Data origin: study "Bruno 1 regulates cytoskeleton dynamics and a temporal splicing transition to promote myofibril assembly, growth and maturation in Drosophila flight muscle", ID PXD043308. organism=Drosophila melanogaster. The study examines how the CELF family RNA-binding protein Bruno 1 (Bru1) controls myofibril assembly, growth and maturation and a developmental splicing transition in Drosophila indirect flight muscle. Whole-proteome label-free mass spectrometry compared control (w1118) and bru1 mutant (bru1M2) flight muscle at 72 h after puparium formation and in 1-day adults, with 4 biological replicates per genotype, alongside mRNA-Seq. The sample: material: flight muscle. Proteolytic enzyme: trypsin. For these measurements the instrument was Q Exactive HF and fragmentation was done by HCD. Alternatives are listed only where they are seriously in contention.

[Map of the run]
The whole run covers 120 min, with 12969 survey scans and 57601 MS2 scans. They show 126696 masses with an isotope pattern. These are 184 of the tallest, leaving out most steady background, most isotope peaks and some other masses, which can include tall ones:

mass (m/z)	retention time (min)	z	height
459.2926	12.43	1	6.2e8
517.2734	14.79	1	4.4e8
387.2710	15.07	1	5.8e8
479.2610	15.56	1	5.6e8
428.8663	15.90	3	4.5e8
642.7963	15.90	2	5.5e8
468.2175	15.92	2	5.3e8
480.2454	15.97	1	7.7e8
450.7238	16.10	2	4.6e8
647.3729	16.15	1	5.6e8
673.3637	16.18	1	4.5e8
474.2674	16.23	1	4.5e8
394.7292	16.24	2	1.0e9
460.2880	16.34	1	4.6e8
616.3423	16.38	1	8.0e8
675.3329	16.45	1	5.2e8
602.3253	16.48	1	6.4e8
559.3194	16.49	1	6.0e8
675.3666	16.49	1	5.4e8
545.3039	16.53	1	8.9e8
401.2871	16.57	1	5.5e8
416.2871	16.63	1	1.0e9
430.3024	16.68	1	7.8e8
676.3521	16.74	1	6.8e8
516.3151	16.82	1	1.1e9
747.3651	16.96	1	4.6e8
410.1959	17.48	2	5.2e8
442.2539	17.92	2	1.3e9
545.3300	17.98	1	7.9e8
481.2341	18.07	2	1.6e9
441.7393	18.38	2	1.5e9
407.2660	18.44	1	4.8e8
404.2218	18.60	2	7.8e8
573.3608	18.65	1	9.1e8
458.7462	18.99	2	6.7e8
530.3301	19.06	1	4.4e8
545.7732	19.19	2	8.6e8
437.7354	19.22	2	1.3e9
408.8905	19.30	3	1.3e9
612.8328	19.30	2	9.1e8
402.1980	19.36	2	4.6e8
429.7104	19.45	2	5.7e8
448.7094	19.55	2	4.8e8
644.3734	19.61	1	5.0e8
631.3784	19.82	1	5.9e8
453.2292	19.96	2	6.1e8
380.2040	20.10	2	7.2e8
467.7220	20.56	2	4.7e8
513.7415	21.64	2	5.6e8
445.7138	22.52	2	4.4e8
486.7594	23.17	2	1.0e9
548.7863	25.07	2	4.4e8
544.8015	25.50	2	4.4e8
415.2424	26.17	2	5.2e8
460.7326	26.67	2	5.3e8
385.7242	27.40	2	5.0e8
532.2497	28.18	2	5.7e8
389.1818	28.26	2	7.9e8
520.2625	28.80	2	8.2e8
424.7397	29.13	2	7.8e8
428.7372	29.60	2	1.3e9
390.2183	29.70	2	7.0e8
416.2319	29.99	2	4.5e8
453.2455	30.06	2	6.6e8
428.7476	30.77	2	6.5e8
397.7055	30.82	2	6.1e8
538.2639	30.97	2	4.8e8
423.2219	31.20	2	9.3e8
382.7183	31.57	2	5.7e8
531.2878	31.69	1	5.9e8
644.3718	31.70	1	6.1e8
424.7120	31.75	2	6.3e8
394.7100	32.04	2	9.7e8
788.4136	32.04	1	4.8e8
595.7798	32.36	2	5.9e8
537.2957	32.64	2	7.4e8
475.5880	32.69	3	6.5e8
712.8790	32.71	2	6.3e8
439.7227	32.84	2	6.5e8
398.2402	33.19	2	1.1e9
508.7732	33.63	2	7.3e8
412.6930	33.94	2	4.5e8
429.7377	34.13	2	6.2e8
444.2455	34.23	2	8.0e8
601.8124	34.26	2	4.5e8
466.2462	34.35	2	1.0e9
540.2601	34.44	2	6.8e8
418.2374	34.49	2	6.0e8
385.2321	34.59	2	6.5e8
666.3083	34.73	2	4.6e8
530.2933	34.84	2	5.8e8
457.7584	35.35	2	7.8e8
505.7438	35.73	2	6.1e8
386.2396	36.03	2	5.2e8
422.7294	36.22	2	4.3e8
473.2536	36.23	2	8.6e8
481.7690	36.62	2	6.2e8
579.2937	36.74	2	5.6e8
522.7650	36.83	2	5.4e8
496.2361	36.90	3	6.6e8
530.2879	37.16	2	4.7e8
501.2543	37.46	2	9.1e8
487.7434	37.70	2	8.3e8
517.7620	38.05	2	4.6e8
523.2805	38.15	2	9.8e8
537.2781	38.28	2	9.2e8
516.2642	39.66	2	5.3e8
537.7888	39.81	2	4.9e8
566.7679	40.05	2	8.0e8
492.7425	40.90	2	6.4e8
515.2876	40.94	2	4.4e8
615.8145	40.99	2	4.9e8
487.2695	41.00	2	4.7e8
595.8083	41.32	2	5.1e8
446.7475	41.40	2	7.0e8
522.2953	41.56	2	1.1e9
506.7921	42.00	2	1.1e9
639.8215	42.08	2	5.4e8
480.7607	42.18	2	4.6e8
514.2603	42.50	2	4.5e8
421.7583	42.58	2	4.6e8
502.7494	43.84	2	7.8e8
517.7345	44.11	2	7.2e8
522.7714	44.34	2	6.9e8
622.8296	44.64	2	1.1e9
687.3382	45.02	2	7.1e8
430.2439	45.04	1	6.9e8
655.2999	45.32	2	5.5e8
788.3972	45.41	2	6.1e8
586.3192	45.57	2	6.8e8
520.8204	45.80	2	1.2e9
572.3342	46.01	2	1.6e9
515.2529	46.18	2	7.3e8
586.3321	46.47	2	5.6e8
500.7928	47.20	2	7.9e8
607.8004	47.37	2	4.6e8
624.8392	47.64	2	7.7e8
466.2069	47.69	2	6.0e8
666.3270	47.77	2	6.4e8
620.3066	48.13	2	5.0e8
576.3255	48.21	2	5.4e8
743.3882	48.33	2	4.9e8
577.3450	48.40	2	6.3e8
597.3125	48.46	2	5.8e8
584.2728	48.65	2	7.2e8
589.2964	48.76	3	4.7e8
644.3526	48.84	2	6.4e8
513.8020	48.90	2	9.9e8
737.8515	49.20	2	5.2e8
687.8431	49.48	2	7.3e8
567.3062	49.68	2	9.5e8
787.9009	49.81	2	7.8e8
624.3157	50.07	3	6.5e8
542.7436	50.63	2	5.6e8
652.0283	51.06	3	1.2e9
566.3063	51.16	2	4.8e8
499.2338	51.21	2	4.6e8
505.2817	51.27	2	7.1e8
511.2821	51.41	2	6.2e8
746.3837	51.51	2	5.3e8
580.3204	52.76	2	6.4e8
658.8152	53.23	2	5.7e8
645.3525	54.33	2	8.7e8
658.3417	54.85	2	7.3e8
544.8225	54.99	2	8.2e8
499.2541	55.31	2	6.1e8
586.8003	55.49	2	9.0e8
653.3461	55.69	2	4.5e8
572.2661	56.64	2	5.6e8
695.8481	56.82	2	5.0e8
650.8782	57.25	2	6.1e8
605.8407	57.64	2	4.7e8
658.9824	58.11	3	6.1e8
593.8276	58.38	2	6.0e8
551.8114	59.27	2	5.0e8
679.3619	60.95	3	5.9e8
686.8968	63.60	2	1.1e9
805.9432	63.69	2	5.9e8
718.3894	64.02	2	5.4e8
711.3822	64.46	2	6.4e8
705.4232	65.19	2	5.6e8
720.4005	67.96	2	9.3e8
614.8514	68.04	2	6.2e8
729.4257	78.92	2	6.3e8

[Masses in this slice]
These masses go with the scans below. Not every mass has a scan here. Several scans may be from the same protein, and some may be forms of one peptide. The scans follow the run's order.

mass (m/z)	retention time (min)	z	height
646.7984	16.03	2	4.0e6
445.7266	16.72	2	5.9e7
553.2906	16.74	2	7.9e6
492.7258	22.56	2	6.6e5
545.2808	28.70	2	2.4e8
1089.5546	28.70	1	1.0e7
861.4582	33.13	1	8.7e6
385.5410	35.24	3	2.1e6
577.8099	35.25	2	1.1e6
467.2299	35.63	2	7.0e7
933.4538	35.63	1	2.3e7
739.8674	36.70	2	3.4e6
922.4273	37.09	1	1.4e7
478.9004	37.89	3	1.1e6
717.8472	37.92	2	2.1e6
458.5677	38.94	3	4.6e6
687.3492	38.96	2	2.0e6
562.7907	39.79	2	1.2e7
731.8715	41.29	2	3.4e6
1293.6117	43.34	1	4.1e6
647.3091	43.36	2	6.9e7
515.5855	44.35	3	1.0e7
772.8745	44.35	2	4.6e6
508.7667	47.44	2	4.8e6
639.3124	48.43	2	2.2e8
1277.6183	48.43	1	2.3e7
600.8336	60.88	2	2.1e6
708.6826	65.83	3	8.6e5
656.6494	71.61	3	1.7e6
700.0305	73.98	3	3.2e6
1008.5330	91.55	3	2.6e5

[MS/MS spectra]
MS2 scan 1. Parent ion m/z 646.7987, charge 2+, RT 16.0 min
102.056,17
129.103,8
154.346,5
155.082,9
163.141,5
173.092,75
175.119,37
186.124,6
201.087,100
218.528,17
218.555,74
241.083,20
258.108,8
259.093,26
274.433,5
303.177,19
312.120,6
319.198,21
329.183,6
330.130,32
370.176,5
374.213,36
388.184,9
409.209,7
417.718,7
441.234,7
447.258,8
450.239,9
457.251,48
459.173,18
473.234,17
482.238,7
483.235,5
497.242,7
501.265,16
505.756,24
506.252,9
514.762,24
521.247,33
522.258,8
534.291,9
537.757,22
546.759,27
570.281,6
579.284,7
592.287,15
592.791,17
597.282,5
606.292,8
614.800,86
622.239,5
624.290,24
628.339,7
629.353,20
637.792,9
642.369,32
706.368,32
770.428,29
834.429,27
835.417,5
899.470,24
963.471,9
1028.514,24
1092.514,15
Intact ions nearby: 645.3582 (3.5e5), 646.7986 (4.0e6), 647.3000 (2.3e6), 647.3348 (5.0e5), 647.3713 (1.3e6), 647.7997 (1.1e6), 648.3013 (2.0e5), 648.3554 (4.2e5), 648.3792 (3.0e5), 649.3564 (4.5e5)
Best hit: AEEEQK[Carbamidomethyl]M[Oxidation]AQR
Probability: 75%
Peak identities:
102.056 Imm-E
173.092 a2
175.119 y1
201.087 b2
241.083 int(EE-H2O)
258.108 int(EQ)
259.093 int(EE)
303.177 y2
312.120 b3-H2O
330.130 b3
374.213 y3
417.718 y6++
450.239 y7-CH4SO++
457.251 y4-CH4SO
459.173 b4
473.234 y7-H2O++
482.238 y7++
514.762 y8-CH4SO++
521.247 y4
537.757 y8-H2O++
546.759 y8++
614.800 p-CH4SO++
637.792 p-H2O++
642.369 y5-CH4SO
706.368 y5
770.428 y6-CH4SO
834.429 y6
899.470 y7-CH4SO
963.471 y7
1028.514 y8-CH4SO
1092.514 y8

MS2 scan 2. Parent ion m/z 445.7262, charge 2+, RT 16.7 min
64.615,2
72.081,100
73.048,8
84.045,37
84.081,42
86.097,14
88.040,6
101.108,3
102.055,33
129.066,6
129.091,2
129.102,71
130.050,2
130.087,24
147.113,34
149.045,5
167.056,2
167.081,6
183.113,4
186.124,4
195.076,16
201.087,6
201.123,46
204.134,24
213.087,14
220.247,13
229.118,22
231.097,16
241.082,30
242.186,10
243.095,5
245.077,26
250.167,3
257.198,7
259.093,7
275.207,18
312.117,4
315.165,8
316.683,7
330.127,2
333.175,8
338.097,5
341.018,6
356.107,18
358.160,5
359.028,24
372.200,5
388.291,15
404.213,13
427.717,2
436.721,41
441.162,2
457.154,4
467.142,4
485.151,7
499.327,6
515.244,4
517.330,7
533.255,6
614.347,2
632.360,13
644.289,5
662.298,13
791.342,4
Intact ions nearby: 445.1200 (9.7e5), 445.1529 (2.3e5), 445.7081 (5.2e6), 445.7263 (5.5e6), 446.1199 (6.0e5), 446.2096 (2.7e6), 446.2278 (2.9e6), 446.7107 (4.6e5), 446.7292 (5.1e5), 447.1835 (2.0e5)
Best hit: EEDELKK
Probability: 99%
Peak identities:
84.045 Imm-E-H2O
84.081 Imm-K-NH3
86.097 Imm-L/I
88.040 Imm-D
101.108 Imm-K
102.055 a1
129.102 y1-H2O
130.087 y1-NH3
147.113 y1
231.097 a2
241.082 b2-H2O
250.167 y4-H2O++
257.198 y2-H2O
259.093 b2
275.207 y2
316.683 y5++
356.107 b3-H2O
358.160 int(DEL)
372.200 y6-H2O++
388.291 y3
436.721 p-H2O++
485.151 b4-H2O
499.327 y4-H2O
517.330 y4
614.347 y5-H2O
632.360 y5

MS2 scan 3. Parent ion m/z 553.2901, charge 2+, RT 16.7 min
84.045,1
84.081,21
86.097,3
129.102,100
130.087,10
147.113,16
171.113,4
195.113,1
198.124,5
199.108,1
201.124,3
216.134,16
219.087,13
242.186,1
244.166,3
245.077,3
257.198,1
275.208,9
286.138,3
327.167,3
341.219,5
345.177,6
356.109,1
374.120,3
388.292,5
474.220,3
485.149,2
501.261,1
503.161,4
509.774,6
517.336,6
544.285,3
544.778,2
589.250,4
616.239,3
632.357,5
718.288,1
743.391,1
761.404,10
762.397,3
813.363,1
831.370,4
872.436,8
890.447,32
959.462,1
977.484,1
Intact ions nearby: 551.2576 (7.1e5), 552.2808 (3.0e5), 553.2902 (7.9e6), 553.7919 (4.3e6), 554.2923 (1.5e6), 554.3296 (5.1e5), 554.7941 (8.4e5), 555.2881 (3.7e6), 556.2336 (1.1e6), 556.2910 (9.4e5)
Against scan 2, this peptide measures about 215.13 Da heavier. The peaks in common include scan 2's y1, y2, y3, y4 and y5. Shifted by that mass: scan 2's b2 to 474.220 (b4 here).
Best hit: SKEEDELKK
Probability: 99%
Peak identities:
84.045 Imm-E-H2O
84.081 Imm-K-NH3
86.097 Imm-L/I
129.102 y1-H2O
130.087 y1-NH3
147.113 y1
198.124 b2-H2O
199.108 b2-NH3
216.134 b2
242.186 int(LK)
245.077 int(ED)
257.198 y2-H2O
275.208 y2
327.167 b3-H2O
345.177 b3
356.109 int(EED-H2O)
374.120 int(EED)
388.292 y3
474.220 b4
501.261 y8-NH3++
503.161 int(EEDE)
509.774 y8++
517.336 y4
544.285 p-H2O++
544.778 p-NH3++
589.250 b5
632.357 y5
718.288 b6
743.391 y6-H2O
761.404 y6
813.363 b7-H2O
831.370 b7
872.436 y7-H2O
890.447 y7
959.462 b8

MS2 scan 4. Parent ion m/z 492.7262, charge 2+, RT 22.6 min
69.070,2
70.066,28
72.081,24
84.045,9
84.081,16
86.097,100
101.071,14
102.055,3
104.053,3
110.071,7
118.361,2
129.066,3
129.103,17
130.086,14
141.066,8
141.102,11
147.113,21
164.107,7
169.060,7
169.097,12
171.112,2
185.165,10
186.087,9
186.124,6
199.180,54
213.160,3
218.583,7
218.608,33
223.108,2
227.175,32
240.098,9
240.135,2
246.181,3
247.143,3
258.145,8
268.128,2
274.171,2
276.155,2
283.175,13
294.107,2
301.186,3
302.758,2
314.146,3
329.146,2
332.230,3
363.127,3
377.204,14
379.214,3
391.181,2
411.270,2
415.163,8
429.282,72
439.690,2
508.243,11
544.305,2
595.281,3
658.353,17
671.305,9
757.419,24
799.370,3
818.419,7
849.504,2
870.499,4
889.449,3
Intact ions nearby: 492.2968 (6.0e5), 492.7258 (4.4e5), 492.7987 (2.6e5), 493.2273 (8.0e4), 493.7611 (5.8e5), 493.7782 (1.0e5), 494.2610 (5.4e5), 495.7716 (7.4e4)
Best hit: ANQYMTEK
Probability: 90%
Peak identities:
84.045 Imm-E-H2O
84.081 Imm-K-NH3
101.071 Imm-Q
102.055 Imm-E
104.053 Imm-M
129.103 y1-H2O
130.086 y1-NH3
147.113 y1
169.060 b2-NH3
186.087 b2
258.145 y2-H2O
276.155 y2
314.146 b3
377.204 y3
391.181 y6-H2O++
508.243 y4
671.305 y5
799.370 y6

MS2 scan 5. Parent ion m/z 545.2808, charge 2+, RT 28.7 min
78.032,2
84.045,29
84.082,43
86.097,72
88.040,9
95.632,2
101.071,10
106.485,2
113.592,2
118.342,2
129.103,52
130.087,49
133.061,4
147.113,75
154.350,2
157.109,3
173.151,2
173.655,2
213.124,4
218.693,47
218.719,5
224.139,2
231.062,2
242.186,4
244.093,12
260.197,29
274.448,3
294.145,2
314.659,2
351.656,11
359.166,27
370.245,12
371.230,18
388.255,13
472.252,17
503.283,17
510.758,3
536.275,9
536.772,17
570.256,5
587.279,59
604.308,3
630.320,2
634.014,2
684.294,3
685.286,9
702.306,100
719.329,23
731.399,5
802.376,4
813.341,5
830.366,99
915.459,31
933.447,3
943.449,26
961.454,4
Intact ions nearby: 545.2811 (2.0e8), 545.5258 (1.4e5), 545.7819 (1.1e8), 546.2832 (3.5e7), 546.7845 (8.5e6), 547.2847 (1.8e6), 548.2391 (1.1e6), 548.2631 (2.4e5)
Best hit: RSDLDDQLK
Probability: 99%
Peak identities:
84.045 Imm-Q-NH3
84.082 Imm-K-NH3
86.097 Imm-L/I
88.040 Imm-D
101.071 Imm-Q
129.103 y1-H2O
130.087 y1-NH3
147.113 y1
231.062 int(DD)
242.186 y2-H2O
244.093 int(DQ)
260.197 y2
294.145 b5++
351.656 b6++
359.166 b3
370.245 y3-H2O
371.230 y3-NH3
388.255 y3
472.252 b4
503.283 y4
536.275 p-H2O++
536.772 p-NH3++
570.256 b5-NH3
587.279 b5
684.294 b6-H2O
685.286 b6-NH3
702.306 b6
731.399 y6
813.341 b7-NH3
830.366 b7
915.459 a8
933.447 y8
943.449 b8

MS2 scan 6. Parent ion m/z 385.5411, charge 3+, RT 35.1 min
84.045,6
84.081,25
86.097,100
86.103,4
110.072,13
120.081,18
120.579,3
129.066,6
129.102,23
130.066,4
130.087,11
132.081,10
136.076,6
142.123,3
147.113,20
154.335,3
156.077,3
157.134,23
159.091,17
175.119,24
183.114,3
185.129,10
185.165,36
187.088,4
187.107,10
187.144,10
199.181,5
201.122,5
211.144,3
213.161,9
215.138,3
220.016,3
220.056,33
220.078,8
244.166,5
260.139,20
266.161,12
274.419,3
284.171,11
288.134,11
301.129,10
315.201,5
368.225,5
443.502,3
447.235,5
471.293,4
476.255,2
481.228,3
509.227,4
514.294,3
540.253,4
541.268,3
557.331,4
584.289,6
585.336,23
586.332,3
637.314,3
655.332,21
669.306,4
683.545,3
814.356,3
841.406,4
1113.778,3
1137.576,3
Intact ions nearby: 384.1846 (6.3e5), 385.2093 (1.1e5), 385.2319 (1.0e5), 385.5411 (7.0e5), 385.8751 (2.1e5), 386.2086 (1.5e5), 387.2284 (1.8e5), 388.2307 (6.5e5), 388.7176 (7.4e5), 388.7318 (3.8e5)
Best hit: VLTWAHYHK
Probability: 99%
Peak identities:
84.081 Imm-K-NH3
86.097 Imm-L/I
110.072 Imm-H
129.102 y1-H2O
130.087 y1-NH3
136.076 Imm-Y
147.113 y1
159.091 Imm-W
185.165 a2
213.161 b2
266.161 y2-H2O
284.171 y2
447.235 y3
509.227 int(AHYH)
584.289 y4
655.332 y5
841.406 y6

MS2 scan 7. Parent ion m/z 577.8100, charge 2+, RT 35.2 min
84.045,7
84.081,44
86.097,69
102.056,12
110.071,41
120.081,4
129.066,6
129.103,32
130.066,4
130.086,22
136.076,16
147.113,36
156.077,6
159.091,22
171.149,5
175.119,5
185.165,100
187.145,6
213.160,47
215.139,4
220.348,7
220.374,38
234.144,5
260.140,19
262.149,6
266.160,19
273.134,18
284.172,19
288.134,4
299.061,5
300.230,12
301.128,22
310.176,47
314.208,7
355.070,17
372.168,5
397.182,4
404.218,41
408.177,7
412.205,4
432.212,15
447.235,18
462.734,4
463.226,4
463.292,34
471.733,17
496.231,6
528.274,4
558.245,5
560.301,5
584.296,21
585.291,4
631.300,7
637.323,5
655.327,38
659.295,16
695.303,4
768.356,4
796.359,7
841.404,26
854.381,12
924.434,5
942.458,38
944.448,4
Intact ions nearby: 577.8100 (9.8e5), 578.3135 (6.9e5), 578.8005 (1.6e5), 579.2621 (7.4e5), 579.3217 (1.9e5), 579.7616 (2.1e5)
The same neutral mass as scan 6, at another charge and at about the same time. Shared peaks include scan 6's b2, y1, y2, y3, y4, y5 and y6.
Best hit: VLTWAHYHK
Probability: 99%
Peak identities:
84.081 Imm-K-NH3
86.097 Imm-L/I
110.071 Imm-H
129.103 y1-H2O
130.086 y1-NH3
136.076 Imm-Y
147.113 y1
159.091 Imm-W
185.165 a2
187.145 int(LT-CO)
213.160 b2
215.139 int(LT)
260.140 int(TW-CO)
266.160 y2-H2O
273.134 int(HY-CO)
284.172 y2
288.134 int(TW)
301.128 int(HY)
314.208 b3
372.168 int(AHY)
447.235 y3
471.733 y7++
496.231 int(TWAH)
528.274 y8++
558.245 int(WAHY)
584.296 y4
655.327 y5
841.404 y6
942.458 y7

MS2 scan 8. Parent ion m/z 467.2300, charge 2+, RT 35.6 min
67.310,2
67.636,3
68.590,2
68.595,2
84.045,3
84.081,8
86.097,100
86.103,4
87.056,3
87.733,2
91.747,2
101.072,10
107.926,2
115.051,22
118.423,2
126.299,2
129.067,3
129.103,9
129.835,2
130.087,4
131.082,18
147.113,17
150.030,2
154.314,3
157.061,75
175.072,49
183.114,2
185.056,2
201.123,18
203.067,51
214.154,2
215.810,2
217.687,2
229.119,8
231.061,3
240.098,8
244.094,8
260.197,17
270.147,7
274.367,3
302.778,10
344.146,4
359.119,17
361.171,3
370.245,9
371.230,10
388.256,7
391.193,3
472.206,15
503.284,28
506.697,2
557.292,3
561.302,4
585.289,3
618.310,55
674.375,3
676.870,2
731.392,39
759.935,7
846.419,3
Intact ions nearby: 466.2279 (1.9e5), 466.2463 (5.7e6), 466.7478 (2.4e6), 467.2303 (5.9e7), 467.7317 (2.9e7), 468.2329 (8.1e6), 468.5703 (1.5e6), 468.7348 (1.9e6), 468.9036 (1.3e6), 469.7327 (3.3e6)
Against scan 5, the neutral mass is about 156.10 Da lighter. The peaks in common include that scan's y1, y2, y3, y4 and y6. Shifted by that mass: that scan's b3 to 203.067 (b2 here).
Best hit: SDLDDQLK
Probability: 99%
Peak identities:
84.045 Imm-Q-NH3
84.081 Imm-K-NH3
86.097 Imm-L/I
101.072 Imm-Q
129.103 y1-H2O
130.087 y1-NH3
147.113 y1
175.072 a2
185.056 b2-H2O
201.123 int(DL-CO)
203.067 b2
229.119 int(DL)
231.061 int(DD)
244.094 int(DQ)
260.197 y2
344.146 int(DLD)
359.119 int(DDQ)
370.245 y3-H2O
371.230 y3-NH3
388.256 y3
472.206 int(LDDQ)
503.284 y4
618.310 y5
731.392 y6
846.419 y7

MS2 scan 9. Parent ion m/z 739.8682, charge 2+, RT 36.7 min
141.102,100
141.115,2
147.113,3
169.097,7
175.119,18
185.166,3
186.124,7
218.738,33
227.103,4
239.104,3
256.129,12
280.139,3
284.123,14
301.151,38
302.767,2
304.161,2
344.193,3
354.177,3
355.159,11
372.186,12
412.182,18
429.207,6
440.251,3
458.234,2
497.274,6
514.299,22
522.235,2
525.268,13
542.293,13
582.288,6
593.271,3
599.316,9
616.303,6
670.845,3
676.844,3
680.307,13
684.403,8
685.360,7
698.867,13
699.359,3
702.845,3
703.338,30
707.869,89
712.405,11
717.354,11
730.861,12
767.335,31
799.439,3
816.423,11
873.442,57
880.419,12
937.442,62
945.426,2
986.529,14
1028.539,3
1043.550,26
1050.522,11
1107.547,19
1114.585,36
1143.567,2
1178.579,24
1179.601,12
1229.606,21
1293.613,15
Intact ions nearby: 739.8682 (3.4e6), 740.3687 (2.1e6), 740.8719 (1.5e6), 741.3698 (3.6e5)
Best hit: [Carbamidomethyl]-KDAGLGLSSAAM[Oxidation]ER
Probability: 60%
Competing matches: K[Carbamidomethyl]DAGLGLSSAAM[Oxidation]ER 30%
The site of the modification is ambiguous.
Peak identities, assuming the first:
175.119 y1
186.124 b1
284.123 b2-NH3
301.151 b2
304.161 y2
344.193 a3
354.177 b3-H2O
355.159 b3-NH3
372.186 b3
412.182 b4-NH3
429.207 b4
458.234 y4-CH4SO
514.299 a5
522.235 y4
525.268 b5-NH3
542.293 b5
582.288 b6-NH3
593.271 y5
599.316 b6
616.303 y6-CH4SO
680.307 y6
684.403 a7
703.338 y7-CH4SO
707.869 p-CH4SO++
712.405 b7
730.861 p-H2O++
767.335 y7
816.423 y8-CH4SO
873.442 y9-CH4SO
880.419 y8
937.442 y9
986.529 y10-CH4SO
1028.539 b11
1043.550 y11-CH4SO
1050.522 y10
1107.547 y11
1114.585 y12-CH4SO
1178.579 y12
1229.606 y13-CH4SO
1293.613 y13

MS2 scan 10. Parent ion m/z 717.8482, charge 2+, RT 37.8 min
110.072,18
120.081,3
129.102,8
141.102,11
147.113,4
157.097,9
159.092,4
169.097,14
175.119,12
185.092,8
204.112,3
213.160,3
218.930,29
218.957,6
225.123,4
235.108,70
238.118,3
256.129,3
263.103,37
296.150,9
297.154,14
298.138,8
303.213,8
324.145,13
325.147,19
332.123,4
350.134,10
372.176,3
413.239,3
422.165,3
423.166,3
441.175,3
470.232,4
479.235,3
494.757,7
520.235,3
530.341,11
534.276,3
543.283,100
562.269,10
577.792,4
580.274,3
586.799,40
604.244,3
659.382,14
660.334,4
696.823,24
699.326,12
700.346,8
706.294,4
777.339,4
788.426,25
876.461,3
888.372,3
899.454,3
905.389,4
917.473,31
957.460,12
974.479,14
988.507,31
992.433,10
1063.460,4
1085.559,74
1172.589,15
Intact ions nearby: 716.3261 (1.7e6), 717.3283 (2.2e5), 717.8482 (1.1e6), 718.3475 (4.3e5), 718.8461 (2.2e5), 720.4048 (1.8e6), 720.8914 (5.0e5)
Best hit: DFSPAEEEQVRK
Probability: 99%
Peak identities:
120.081 Imm-F
129.102 y1-H2O
141.102 int(PA-CO)
147.113 y1
157.097 int(SP-CO)
169.097 int(PA)
185.092 int(SP)
235.108 a2
238.118 int(SPA-H2O)
256.129 int(SPA)
263.103 b2
298.138 int(PAE)
303.213 y2
332.123 b3-H2O
350.134 b3
494.757 y8++
530.341 y4
534.276 y9-H2O++
543.283 y9++
577.792 y10-H2O++
586.799 y10++
659.382 y5
660.334 y11++
788.426 y6
899.454 y7-H2O
917.473 y7
988.507 y8
1085.559 y9
1172.589 y10

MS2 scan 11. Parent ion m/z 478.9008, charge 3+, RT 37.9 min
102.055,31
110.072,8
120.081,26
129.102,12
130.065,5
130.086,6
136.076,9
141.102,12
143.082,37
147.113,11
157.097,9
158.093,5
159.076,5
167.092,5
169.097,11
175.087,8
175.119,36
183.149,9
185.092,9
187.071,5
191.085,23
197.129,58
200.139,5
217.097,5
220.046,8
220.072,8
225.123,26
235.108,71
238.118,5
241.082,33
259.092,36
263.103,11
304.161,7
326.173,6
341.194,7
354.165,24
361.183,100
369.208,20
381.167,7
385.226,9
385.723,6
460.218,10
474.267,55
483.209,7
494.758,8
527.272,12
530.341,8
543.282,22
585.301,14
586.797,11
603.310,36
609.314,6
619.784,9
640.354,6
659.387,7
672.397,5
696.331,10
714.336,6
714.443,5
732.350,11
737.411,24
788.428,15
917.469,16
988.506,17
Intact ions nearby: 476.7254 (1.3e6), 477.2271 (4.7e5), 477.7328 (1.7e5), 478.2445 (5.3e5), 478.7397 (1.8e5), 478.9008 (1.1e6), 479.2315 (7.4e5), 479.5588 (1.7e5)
Same neutral mass as scan 10, in a different charge state and at about the same time. The peaks in common include that scan's y4, y5, y6, y7, y8, y8++, y9++ and y10++.
Best hit: DFSPAEEEQVRK
Probability: 99%
Peak identities:
102.055 Imm-E
120.081 Imm-F
129.102 y1-H2O
130.086 y1-NH3
147.113 y1
235.108 a2
263.103 b2
494.758 y8++
530.341 y4
543.282 y9++
586.797 y10++
659.387 y5
788.428 y6
917.469 y7
988.506 y8

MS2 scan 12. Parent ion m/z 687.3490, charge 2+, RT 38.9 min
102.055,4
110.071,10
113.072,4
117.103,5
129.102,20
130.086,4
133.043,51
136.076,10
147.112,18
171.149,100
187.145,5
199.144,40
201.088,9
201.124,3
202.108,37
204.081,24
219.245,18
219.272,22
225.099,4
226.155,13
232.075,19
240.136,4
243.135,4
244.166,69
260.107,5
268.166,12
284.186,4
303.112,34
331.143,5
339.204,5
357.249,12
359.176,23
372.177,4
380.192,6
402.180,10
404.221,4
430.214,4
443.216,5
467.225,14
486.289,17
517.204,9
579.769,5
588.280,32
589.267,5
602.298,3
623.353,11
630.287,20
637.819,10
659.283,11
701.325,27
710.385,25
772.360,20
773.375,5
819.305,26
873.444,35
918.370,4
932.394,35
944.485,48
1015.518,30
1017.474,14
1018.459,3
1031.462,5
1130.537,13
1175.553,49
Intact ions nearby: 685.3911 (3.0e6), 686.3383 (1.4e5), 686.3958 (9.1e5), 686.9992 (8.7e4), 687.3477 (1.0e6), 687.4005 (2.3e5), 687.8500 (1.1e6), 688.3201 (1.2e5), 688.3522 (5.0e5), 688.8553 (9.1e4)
Best hit: VVC[Carbamidomethyl]AAYSHELPK
Probability: 99%
Peak identities:
102.055 Imm-E
110.071 Imm-H
129.102 y1-H2O
130.086 y1-NH3
133.043 Imm-C(cam)
136.076 Imm-Y
147.112 y1
171.149 a2
199.144 b2
204.081 int(C[Carbamidomethyl]A-CO)
225.099 int(SH)
226.155 y2-H2O
232.075 int(C[Carbamidomethyl]A)
243.135 int(EL)
244.166 y2
260.107 int(VC[Carbamidomethyl])
303.112 int(C[Carbamidomethyl]AA)
331.143 int(VC[Carbamidomethyl]A)
357.249 y3
359.176 b3
380.192 int(HEL)
402.180 int(VC[Carbamidomethyl]AA)
430.214 b4
467.225 int(SHEL)
486.289 y4
517.204 int(YSHE)
579.769 y10-NH3++
588.280 y10++
623.353 y5
637.819 y11++
710.385 y6
873.444 y7
944.485 y8
1015.518 y9
1130.537 b10
1175.553 y10

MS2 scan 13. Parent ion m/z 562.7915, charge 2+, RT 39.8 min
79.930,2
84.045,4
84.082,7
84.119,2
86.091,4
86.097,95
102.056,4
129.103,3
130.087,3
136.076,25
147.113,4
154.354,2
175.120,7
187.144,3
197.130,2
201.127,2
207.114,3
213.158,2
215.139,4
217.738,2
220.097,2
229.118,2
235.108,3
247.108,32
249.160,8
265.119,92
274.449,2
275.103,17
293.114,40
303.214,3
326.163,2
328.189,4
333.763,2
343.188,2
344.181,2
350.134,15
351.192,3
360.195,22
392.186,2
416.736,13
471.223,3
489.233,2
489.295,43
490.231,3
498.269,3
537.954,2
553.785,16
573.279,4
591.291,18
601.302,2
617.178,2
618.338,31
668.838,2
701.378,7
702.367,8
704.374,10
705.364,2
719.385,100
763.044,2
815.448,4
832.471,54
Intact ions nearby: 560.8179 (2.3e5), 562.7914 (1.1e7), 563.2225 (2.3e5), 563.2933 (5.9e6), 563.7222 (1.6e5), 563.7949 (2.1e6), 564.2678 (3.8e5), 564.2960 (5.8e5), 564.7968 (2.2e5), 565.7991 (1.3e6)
Best hit: EYITEWRK
Probability: 99%
Peak identities:
84.045 Imm-E-H2O
84.082 Imm-K-NH3
86.097 Imm-L/I
102.056 a1
129.103 y1-H2O
130.087 y1-NH3
136.076 Imm-Y
147.113 y1
187.144 int(IT-CO)
197.130 int(IT-H2O)
215.139 int(IT)
265.119 a2
275.103 b2-H2O
293.114 b2
303.214 y2
343.188 int(WR)
344.181 int(ITE)
351.192 y5-H2O++
360.195 y5++
416.736 y6++
489.233 b4-H2O
489.295 y3
498.269 y7++
553.785 p-H2O++
573.279 int(TEWR)
618.338 y4
701.378 y5-H2O
719.385 y5
815.448 y6-NH3
832.471 y6

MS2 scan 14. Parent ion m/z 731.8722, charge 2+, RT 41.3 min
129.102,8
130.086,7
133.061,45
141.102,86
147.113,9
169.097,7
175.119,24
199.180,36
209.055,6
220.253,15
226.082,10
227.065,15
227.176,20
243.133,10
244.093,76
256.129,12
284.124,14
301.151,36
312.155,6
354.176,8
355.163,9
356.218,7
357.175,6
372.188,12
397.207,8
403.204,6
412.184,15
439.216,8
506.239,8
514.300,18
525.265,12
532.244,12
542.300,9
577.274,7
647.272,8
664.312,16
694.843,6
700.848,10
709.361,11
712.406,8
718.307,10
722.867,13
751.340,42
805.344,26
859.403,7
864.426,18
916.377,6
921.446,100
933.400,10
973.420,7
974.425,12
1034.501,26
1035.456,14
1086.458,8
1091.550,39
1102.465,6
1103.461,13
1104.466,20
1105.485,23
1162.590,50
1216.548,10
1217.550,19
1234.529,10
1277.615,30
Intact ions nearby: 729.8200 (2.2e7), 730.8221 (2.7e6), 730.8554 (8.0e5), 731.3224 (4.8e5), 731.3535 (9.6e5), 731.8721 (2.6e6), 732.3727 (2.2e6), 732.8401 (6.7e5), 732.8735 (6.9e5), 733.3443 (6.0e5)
Best hit: [Carbamidomethyl]-KDAGLGLSSAAMER
Probability: 50%
Competing matches: K[Carbamidomethyl]DAGLGLSSAAMER 40%
The site of the modification is ambiguous.
Peak identities, assuming the first:
175.119 y1
244.093 int(DAG)
284.124 b2-NH3
301.151 b2
354.176 b3-H2O
355.163 b3-NH3
357.175 int(DAGL)
372.188 b3
412.184 b4-NH3
506.239 y4
525.265 b5-NH3
577.274 y5
664.312 y6
712.406 b7
722.867 p-H2O++
751.340 y7
864.426 y8
921.446 y9
1091.550 y11
1162.590 y12
1277.615 y13

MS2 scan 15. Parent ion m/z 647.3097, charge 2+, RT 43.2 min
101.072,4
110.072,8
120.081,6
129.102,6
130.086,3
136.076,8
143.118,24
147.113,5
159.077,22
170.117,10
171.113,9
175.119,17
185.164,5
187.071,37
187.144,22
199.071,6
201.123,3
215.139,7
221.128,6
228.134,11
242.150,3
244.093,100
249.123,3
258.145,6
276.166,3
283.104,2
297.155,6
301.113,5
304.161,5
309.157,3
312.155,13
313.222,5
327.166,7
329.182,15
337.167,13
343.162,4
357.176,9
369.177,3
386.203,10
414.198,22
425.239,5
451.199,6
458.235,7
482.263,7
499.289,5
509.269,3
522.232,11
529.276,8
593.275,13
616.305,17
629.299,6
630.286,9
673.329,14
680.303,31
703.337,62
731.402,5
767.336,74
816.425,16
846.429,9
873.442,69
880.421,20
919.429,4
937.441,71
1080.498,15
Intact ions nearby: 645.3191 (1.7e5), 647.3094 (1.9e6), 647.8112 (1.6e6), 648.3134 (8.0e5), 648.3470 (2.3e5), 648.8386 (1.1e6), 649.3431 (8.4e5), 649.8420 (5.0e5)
Best hit: DAGLGLSSAAM[Oxidation]ER
Probability: 99%
Peak identities:
143.118 int(GL-CO)
159.077 a2
171.113 int(GL)
175.119 y1
187.071 b2
201.123 int(LS)
228.134 int(GLG)
242.150 int(AGL)
244.093 b3
258.145 int(GLS)
304.161 y2
329.182 a4
357.176 b4
386.203 a5
414.198 b5
451.199 y3
458.235 y4-CH4SO
509.269 b6-H2O
522.232 y4
529.276 y5-CH4SO
593.275 y5
616.305 y6-CH4SO
680.303 y6
703.337 y7-CH4SO
767.336 y7
816.425 y8-CH4SO
873.442 y9-CH4SO
880.421 y8
919.429 y9-H2O
937.441 y9

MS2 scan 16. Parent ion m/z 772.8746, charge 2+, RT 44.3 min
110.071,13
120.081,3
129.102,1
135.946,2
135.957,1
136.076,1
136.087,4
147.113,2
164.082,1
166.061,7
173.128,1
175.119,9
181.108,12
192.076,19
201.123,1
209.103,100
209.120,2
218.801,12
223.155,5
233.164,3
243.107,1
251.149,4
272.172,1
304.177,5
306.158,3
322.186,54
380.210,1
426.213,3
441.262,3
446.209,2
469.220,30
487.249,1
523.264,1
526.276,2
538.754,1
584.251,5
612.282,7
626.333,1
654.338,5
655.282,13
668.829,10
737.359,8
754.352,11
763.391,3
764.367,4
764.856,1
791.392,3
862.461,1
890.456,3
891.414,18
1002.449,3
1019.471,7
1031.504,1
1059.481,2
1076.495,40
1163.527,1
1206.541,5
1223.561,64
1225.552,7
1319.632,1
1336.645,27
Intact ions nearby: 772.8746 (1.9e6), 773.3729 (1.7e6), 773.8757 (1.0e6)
Best hit: AHIFGQHVADYMR
Probability: 99%
Peak identities:
110.071 Imm-H
120.081 Imm-F
136.076 Imm-Y
175.119 y1
181.108 a2
209.103 b2
223.155 int(HI-CO)
251.149 int(HI)
304.177 b3-H2O
306.158 y2
322.186 b3
446.209 y7++
469.220 y3
526.276 b5
538.754 y9++
584.251 y4
612.282 y10++
654.338 b6
655.282 y5
668.829 y11++
737.359 y12++
754.352 y6
764.367 p-NH3++
791.392 b7
862.461 a8
890.456 b8
891.414 y7
1002.449 y8-NH3
1019.471 y8
1076.495 y9
1206.541 y10-NH3
1223.561 y10
1319.632 y11-NH3
1336.645 y11

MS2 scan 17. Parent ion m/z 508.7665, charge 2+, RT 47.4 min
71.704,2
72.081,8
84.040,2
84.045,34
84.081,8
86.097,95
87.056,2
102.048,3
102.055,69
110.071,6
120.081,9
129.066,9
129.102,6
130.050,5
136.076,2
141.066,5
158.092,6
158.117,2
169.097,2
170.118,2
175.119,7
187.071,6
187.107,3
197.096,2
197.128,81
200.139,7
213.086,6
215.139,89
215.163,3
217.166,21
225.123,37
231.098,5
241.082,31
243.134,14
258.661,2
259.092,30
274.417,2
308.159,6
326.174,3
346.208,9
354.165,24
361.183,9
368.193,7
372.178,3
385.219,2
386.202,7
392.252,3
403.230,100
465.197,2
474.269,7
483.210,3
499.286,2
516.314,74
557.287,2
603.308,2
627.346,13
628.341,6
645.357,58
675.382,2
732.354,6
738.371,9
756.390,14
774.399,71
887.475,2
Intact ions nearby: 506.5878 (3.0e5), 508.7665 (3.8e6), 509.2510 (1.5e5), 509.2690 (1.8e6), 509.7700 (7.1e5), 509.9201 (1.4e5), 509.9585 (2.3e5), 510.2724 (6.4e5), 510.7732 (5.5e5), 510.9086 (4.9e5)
Best hit: ELEEDILR
Probability: 75%
Competing matches: ELEEIDLR 25%
Two adjacent residues could be the other way round.
Peak identities, assuming the first:
84.045 Imm-E-H2O
86.097 Imm-L/I
102.055 a1
158.092 y1-NH3
175.119 y1
215.139 a2
225.123 b2-H2O
231.098 int(EE-CO)
241.082 int(EE-H2O)
243.134 b2
258.661 y4++
259.092 int(EE)
354.165 b3-H2O
372.178 b3
483.210 b4-H2O
499.286 y4-NH3
516.314 y4
627.346 y5-H2O
645.357 y5
756.390 y6-H2O
774.399 y6
887.475 y7

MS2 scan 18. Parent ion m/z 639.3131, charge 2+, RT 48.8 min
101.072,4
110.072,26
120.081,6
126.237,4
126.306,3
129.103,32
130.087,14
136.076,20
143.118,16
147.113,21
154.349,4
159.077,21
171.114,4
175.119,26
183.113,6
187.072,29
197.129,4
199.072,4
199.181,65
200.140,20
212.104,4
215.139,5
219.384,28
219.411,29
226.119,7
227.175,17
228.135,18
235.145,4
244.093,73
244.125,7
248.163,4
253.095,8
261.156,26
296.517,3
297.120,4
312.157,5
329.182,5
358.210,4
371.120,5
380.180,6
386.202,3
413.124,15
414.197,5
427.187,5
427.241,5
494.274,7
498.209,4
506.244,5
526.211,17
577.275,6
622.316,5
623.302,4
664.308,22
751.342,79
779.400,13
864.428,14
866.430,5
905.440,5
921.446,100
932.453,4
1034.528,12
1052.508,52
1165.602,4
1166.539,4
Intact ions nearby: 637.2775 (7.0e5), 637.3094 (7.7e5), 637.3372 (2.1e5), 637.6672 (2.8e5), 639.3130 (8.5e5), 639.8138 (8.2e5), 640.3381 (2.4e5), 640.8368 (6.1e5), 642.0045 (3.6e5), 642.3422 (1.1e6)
Compared with scan 15, the neutral mass is about 15.99 Da lighter. The peaks in common include that scan's b2, b3, b5 and y1. Moved by the same mass: scan 15's y4 to 506.244, y5 to 577.275, y6 to 664.308, y7 to 751.342, y8 to 864.428.
Best hit: DAGLGLSSAAMER
Probability: 99%
Peak identities:
159.077 a2
175.119 y1
187.072 b2
228.135 int(GLG)
244.093 b3
386.202 a5
414.197 b5
506.244 y4
577.275 y5
664.308 y6
751.342 y7
864.428 y8
921.446 y9
1034.528 y10

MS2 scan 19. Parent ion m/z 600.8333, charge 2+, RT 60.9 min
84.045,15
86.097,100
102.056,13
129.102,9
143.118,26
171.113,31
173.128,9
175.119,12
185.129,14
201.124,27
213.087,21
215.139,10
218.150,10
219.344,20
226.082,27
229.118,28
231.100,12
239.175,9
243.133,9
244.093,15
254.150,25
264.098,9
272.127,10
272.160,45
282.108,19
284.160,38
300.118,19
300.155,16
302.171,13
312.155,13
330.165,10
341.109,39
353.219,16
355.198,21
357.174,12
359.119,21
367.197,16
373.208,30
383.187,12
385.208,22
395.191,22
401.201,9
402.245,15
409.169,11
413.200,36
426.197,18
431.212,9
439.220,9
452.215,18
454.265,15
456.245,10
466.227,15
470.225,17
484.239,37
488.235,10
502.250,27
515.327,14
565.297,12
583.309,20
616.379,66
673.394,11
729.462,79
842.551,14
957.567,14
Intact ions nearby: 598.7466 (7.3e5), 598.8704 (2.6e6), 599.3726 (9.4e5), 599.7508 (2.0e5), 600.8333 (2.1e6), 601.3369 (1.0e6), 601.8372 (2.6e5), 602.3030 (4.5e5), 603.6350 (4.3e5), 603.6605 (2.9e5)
Best hit: ENDIITLLNR
Probability: 99%
Peak identities:
84.045 Imm-E-H2O
86.097 Imm-L/I
102.056 a1
175.119 y1
226.082 b2-H2O
244.093 b2
341.109 b3-H2O
359.119 b3
402.245 y3
456.245 int(NDII)
515.327 y4
616.379 y5
729.462 y6
842.551 y7
957.567 y8

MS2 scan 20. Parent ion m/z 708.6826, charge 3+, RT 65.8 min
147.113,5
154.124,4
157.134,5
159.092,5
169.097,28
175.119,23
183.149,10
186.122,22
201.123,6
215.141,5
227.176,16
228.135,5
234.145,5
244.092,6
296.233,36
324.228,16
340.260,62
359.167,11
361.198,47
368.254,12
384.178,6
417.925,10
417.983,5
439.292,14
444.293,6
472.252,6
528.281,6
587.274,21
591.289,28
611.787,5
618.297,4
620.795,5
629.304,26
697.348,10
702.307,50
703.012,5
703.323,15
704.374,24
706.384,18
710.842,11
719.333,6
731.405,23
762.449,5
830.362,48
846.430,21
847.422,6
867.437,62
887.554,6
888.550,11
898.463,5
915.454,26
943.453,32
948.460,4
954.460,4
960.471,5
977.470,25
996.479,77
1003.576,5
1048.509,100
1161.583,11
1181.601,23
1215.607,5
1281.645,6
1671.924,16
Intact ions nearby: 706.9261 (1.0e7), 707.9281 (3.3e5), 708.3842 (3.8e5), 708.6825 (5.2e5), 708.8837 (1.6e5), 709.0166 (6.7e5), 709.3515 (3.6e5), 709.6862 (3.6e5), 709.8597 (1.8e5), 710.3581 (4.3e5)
Against scan 5, this peptide measures about 1034.48 Da heavier. The peaks in common include scan 5's b3, b4, b5, b6, b7 and b8. Shifted by that mass: scan 5's y1 to 1181.601 (y8 here).
Best hit: RSDLDDQLK[Carbamidomethyl]EYITEWR
Probability: 75%
Peak identities:
159.092 Imm-W
175.119 y1
215.141 int(IT)
244.092 int(DQ)
359.167 b3
361.198 y2
472.252 b4
587.274 b5
591.289 y4
620.795 b10-NH3++
629.304 b10++
702.307 b6
703.012 p-NH3+++
704.374 y5
710.842 b11++
830.362 b7
867.437 y6
915.454 a8
943.453 b8
996.479 y7
1181.601 y8

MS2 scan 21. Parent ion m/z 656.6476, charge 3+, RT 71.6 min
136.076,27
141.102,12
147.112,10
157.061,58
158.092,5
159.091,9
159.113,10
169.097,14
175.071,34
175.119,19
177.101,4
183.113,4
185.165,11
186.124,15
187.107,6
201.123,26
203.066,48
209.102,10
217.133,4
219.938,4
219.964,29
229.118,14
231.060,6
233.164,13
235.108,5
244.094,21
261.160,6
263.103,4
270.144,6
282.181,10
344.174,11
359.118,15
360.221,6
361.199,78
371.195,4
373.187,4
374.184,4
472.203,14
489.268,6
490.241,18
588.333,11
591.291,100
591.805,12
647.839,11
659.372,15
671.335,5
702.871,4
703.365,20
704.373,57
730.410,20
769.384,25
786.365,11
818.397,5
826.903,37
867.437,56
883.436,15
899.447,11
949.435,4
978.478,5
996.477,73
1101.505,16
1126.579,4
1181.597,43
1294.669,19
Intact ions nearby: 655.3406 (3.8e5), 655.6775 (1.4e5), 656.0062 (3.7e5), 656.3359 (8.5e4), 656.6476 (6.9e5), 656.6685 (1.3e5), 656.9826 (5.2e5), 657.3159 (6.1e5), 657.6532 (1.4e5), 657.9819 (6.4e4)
Relative to scan 8, the neutral mass is about 1034.48 Da heavier. The peaks in common include scan 8's b2. Moved by the same mass: scan 8's y1 to 1181.597 (y8 here), y2 to 1294.669 (y9 here).
Best hit: SDLDDQLK[Carbamidomethyl]EYITEWR
Probability: 90%
Peak identities:
136.076 Imm-Y
158.092 y1-NH3
159.091 Imm-W
175.071 a2
175.119 y1
201.123 int(DL-CO)
203.066 b2
229.118 int(DL)
231.060 int(DD)
244.094 int(DQ)
344.174 y2-NH3
359.118 int(DDQ)
361.199 y2
472.203 int(LDDQ)
490.241 y3
591.291 y4
647.839 y9++
702.871 y10-H2O++
703.365 y10-NH3++
704.373 y5
769.384 y11++
826.903 y12++
867.437 y6
883.436 y13++
978.478 y7-H2O
996.477 y7
1101.505 b9
1181.597 y8
1294.669 y9

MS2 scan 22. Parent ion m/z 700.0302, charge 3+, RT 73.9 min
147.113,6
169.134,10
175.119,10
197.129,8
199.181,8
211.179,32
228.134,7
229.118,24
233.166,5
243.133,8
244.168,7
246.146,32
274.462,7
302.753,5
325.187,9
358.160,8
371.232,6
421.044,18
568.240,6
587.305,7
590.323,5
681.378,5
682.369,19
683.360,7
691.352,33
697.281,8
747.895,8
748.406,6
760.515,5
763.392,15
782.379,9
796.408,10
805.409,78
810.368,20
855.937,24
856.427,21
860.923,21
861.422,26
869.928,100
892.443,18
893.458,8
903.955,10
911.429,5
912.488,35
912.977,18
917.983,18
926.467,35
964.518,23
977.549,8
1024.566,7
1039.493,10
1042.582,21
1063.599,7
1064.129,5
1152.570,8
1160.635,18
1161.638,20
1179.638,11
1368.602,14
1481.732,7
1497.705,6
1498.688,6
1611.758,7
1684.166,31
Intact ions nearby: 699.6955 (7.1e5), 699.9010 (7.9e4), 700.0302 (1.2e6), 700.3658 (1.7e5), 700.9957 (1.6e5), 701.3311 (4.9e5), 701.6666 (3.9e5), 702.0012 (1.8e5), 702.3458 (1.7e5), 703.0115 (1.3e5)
Best hit: unknown

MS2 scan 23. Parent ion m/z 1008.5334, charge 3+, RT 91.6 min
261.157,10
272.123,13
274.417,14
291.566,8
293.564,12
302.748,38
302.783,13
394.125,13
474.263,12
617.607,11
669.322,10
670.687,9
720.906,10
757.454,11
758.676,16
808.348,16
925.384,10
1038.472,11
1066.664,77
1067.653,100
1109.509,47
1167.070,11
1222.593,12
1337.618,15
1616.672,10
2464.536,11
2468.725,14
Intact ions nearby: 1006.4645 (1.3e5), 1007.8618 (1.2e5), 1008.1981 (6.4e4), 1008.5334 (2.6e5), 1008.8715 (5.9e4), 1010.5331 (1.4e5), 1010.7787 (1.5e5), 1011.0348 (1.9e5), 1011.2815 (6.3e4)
Best hit: unknown

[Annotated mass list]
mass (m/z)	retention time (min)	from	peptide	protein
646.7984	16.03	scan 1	AEEEQK[Carbamidomethyl]M[Oxidation]AQR (uncertain)	up, if the peptide is right
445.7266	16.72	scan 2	EEDELKK	up
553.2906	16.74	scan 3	SKEEDELKK	up
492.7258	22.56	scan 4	ANQYMTEK	EndoA
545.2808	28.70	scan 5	RSDLDDQLK	up
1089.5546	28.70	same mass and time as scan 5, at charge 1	RSDLDDQLK	up
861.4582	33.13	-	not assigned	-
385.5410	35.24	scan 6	VLTWAHYHK	SkpA
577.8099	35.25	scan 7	VLTWAHYHK	SkpA
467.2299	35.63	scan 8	SDLDDQLK	up
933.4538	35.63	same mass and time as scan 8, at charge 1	SDLDDQLK	up
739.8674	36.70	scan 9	[Carbamidomethyl]-KDAGLGLSSAAM[Oxidation]ER (site uncertain)	a variant or close relative of up
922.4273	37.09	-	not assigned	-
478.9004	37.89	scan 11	DFSPAEEEQVRK	SkpA
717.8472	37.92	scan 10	DFSPAEEEQVRK	SkpA
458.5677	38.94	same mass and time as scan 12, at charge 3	VVC[Carbamidomethyl]AAYSHELPK	RpL5
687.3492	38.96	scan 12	VVC[Carbamidomethyl]AAYSHELPK	RpL5
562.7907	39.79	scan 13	EYITEWRK	up
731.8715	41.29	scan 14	[Carbamidomethyl]-KDAGLGLSSAAMER (site uncertain)	a variant or close relative of up
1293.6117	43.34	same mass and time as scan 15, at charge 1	DAGLGLSSAAM[Oxidation]ER	a variant or close relative of up
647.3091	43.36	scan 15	DAGLGLSSAAM[Oxidation]ER	a variant or close relative of up
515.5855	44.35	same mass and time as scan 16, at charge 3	AHIFGQHVADYMR	RpL5
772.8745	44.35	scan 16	AHIFGQHVADYMR	RpL5
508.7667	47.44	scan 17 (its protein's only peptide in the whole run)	ELEEDILR (uncertain)	St2, if the peptide is right (rests on one peptide)
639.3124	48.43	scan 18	DAGLGLSSAAMER	a variant or close relative of up
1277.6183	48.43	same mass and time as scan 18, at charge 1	DAGLGLSSAAMER	a variant or close relative of up
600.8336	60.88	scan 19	ENDIITLLNR	EndoA
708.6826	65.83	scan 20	RSDLDDQLK[Carbamidomethyl]EYITEWR (uncertain)	up, if the peptide is right
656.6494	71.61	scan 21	SDLDDQLK[Carbamidomethyl]EYITEWR	up
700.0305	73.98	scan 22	not assigned	-
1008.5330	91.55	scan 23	not assigned	-

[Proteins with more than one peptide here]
- Scans 2, 3, 5, 8, 9, 13, 14, 15, 18 and 21: 8 peptides of Troponin T, skeletal muscle (up, P19351) or of its close relatives. Scans 1 and 20 may belong here too.
- Scans 4 and 19: 2 peptides of Endophilin-A (EndoA, Q8T390). These scans cover residues 13-20 and 328-337 of its 369 residues.
- Scans 6, 7, 10 and 11: 2 peptides of GEO01111p1 (SkpA, O77430). These scans cover residues 57-65 and 143-154 of its 162 residues.
- Scans 12 and 16: 2 peptides of Large ribosomal subunit protein uL18 (RpL5, Q9W5R8). These scans cover residues 74-85 and 197-209 of its 299 residues.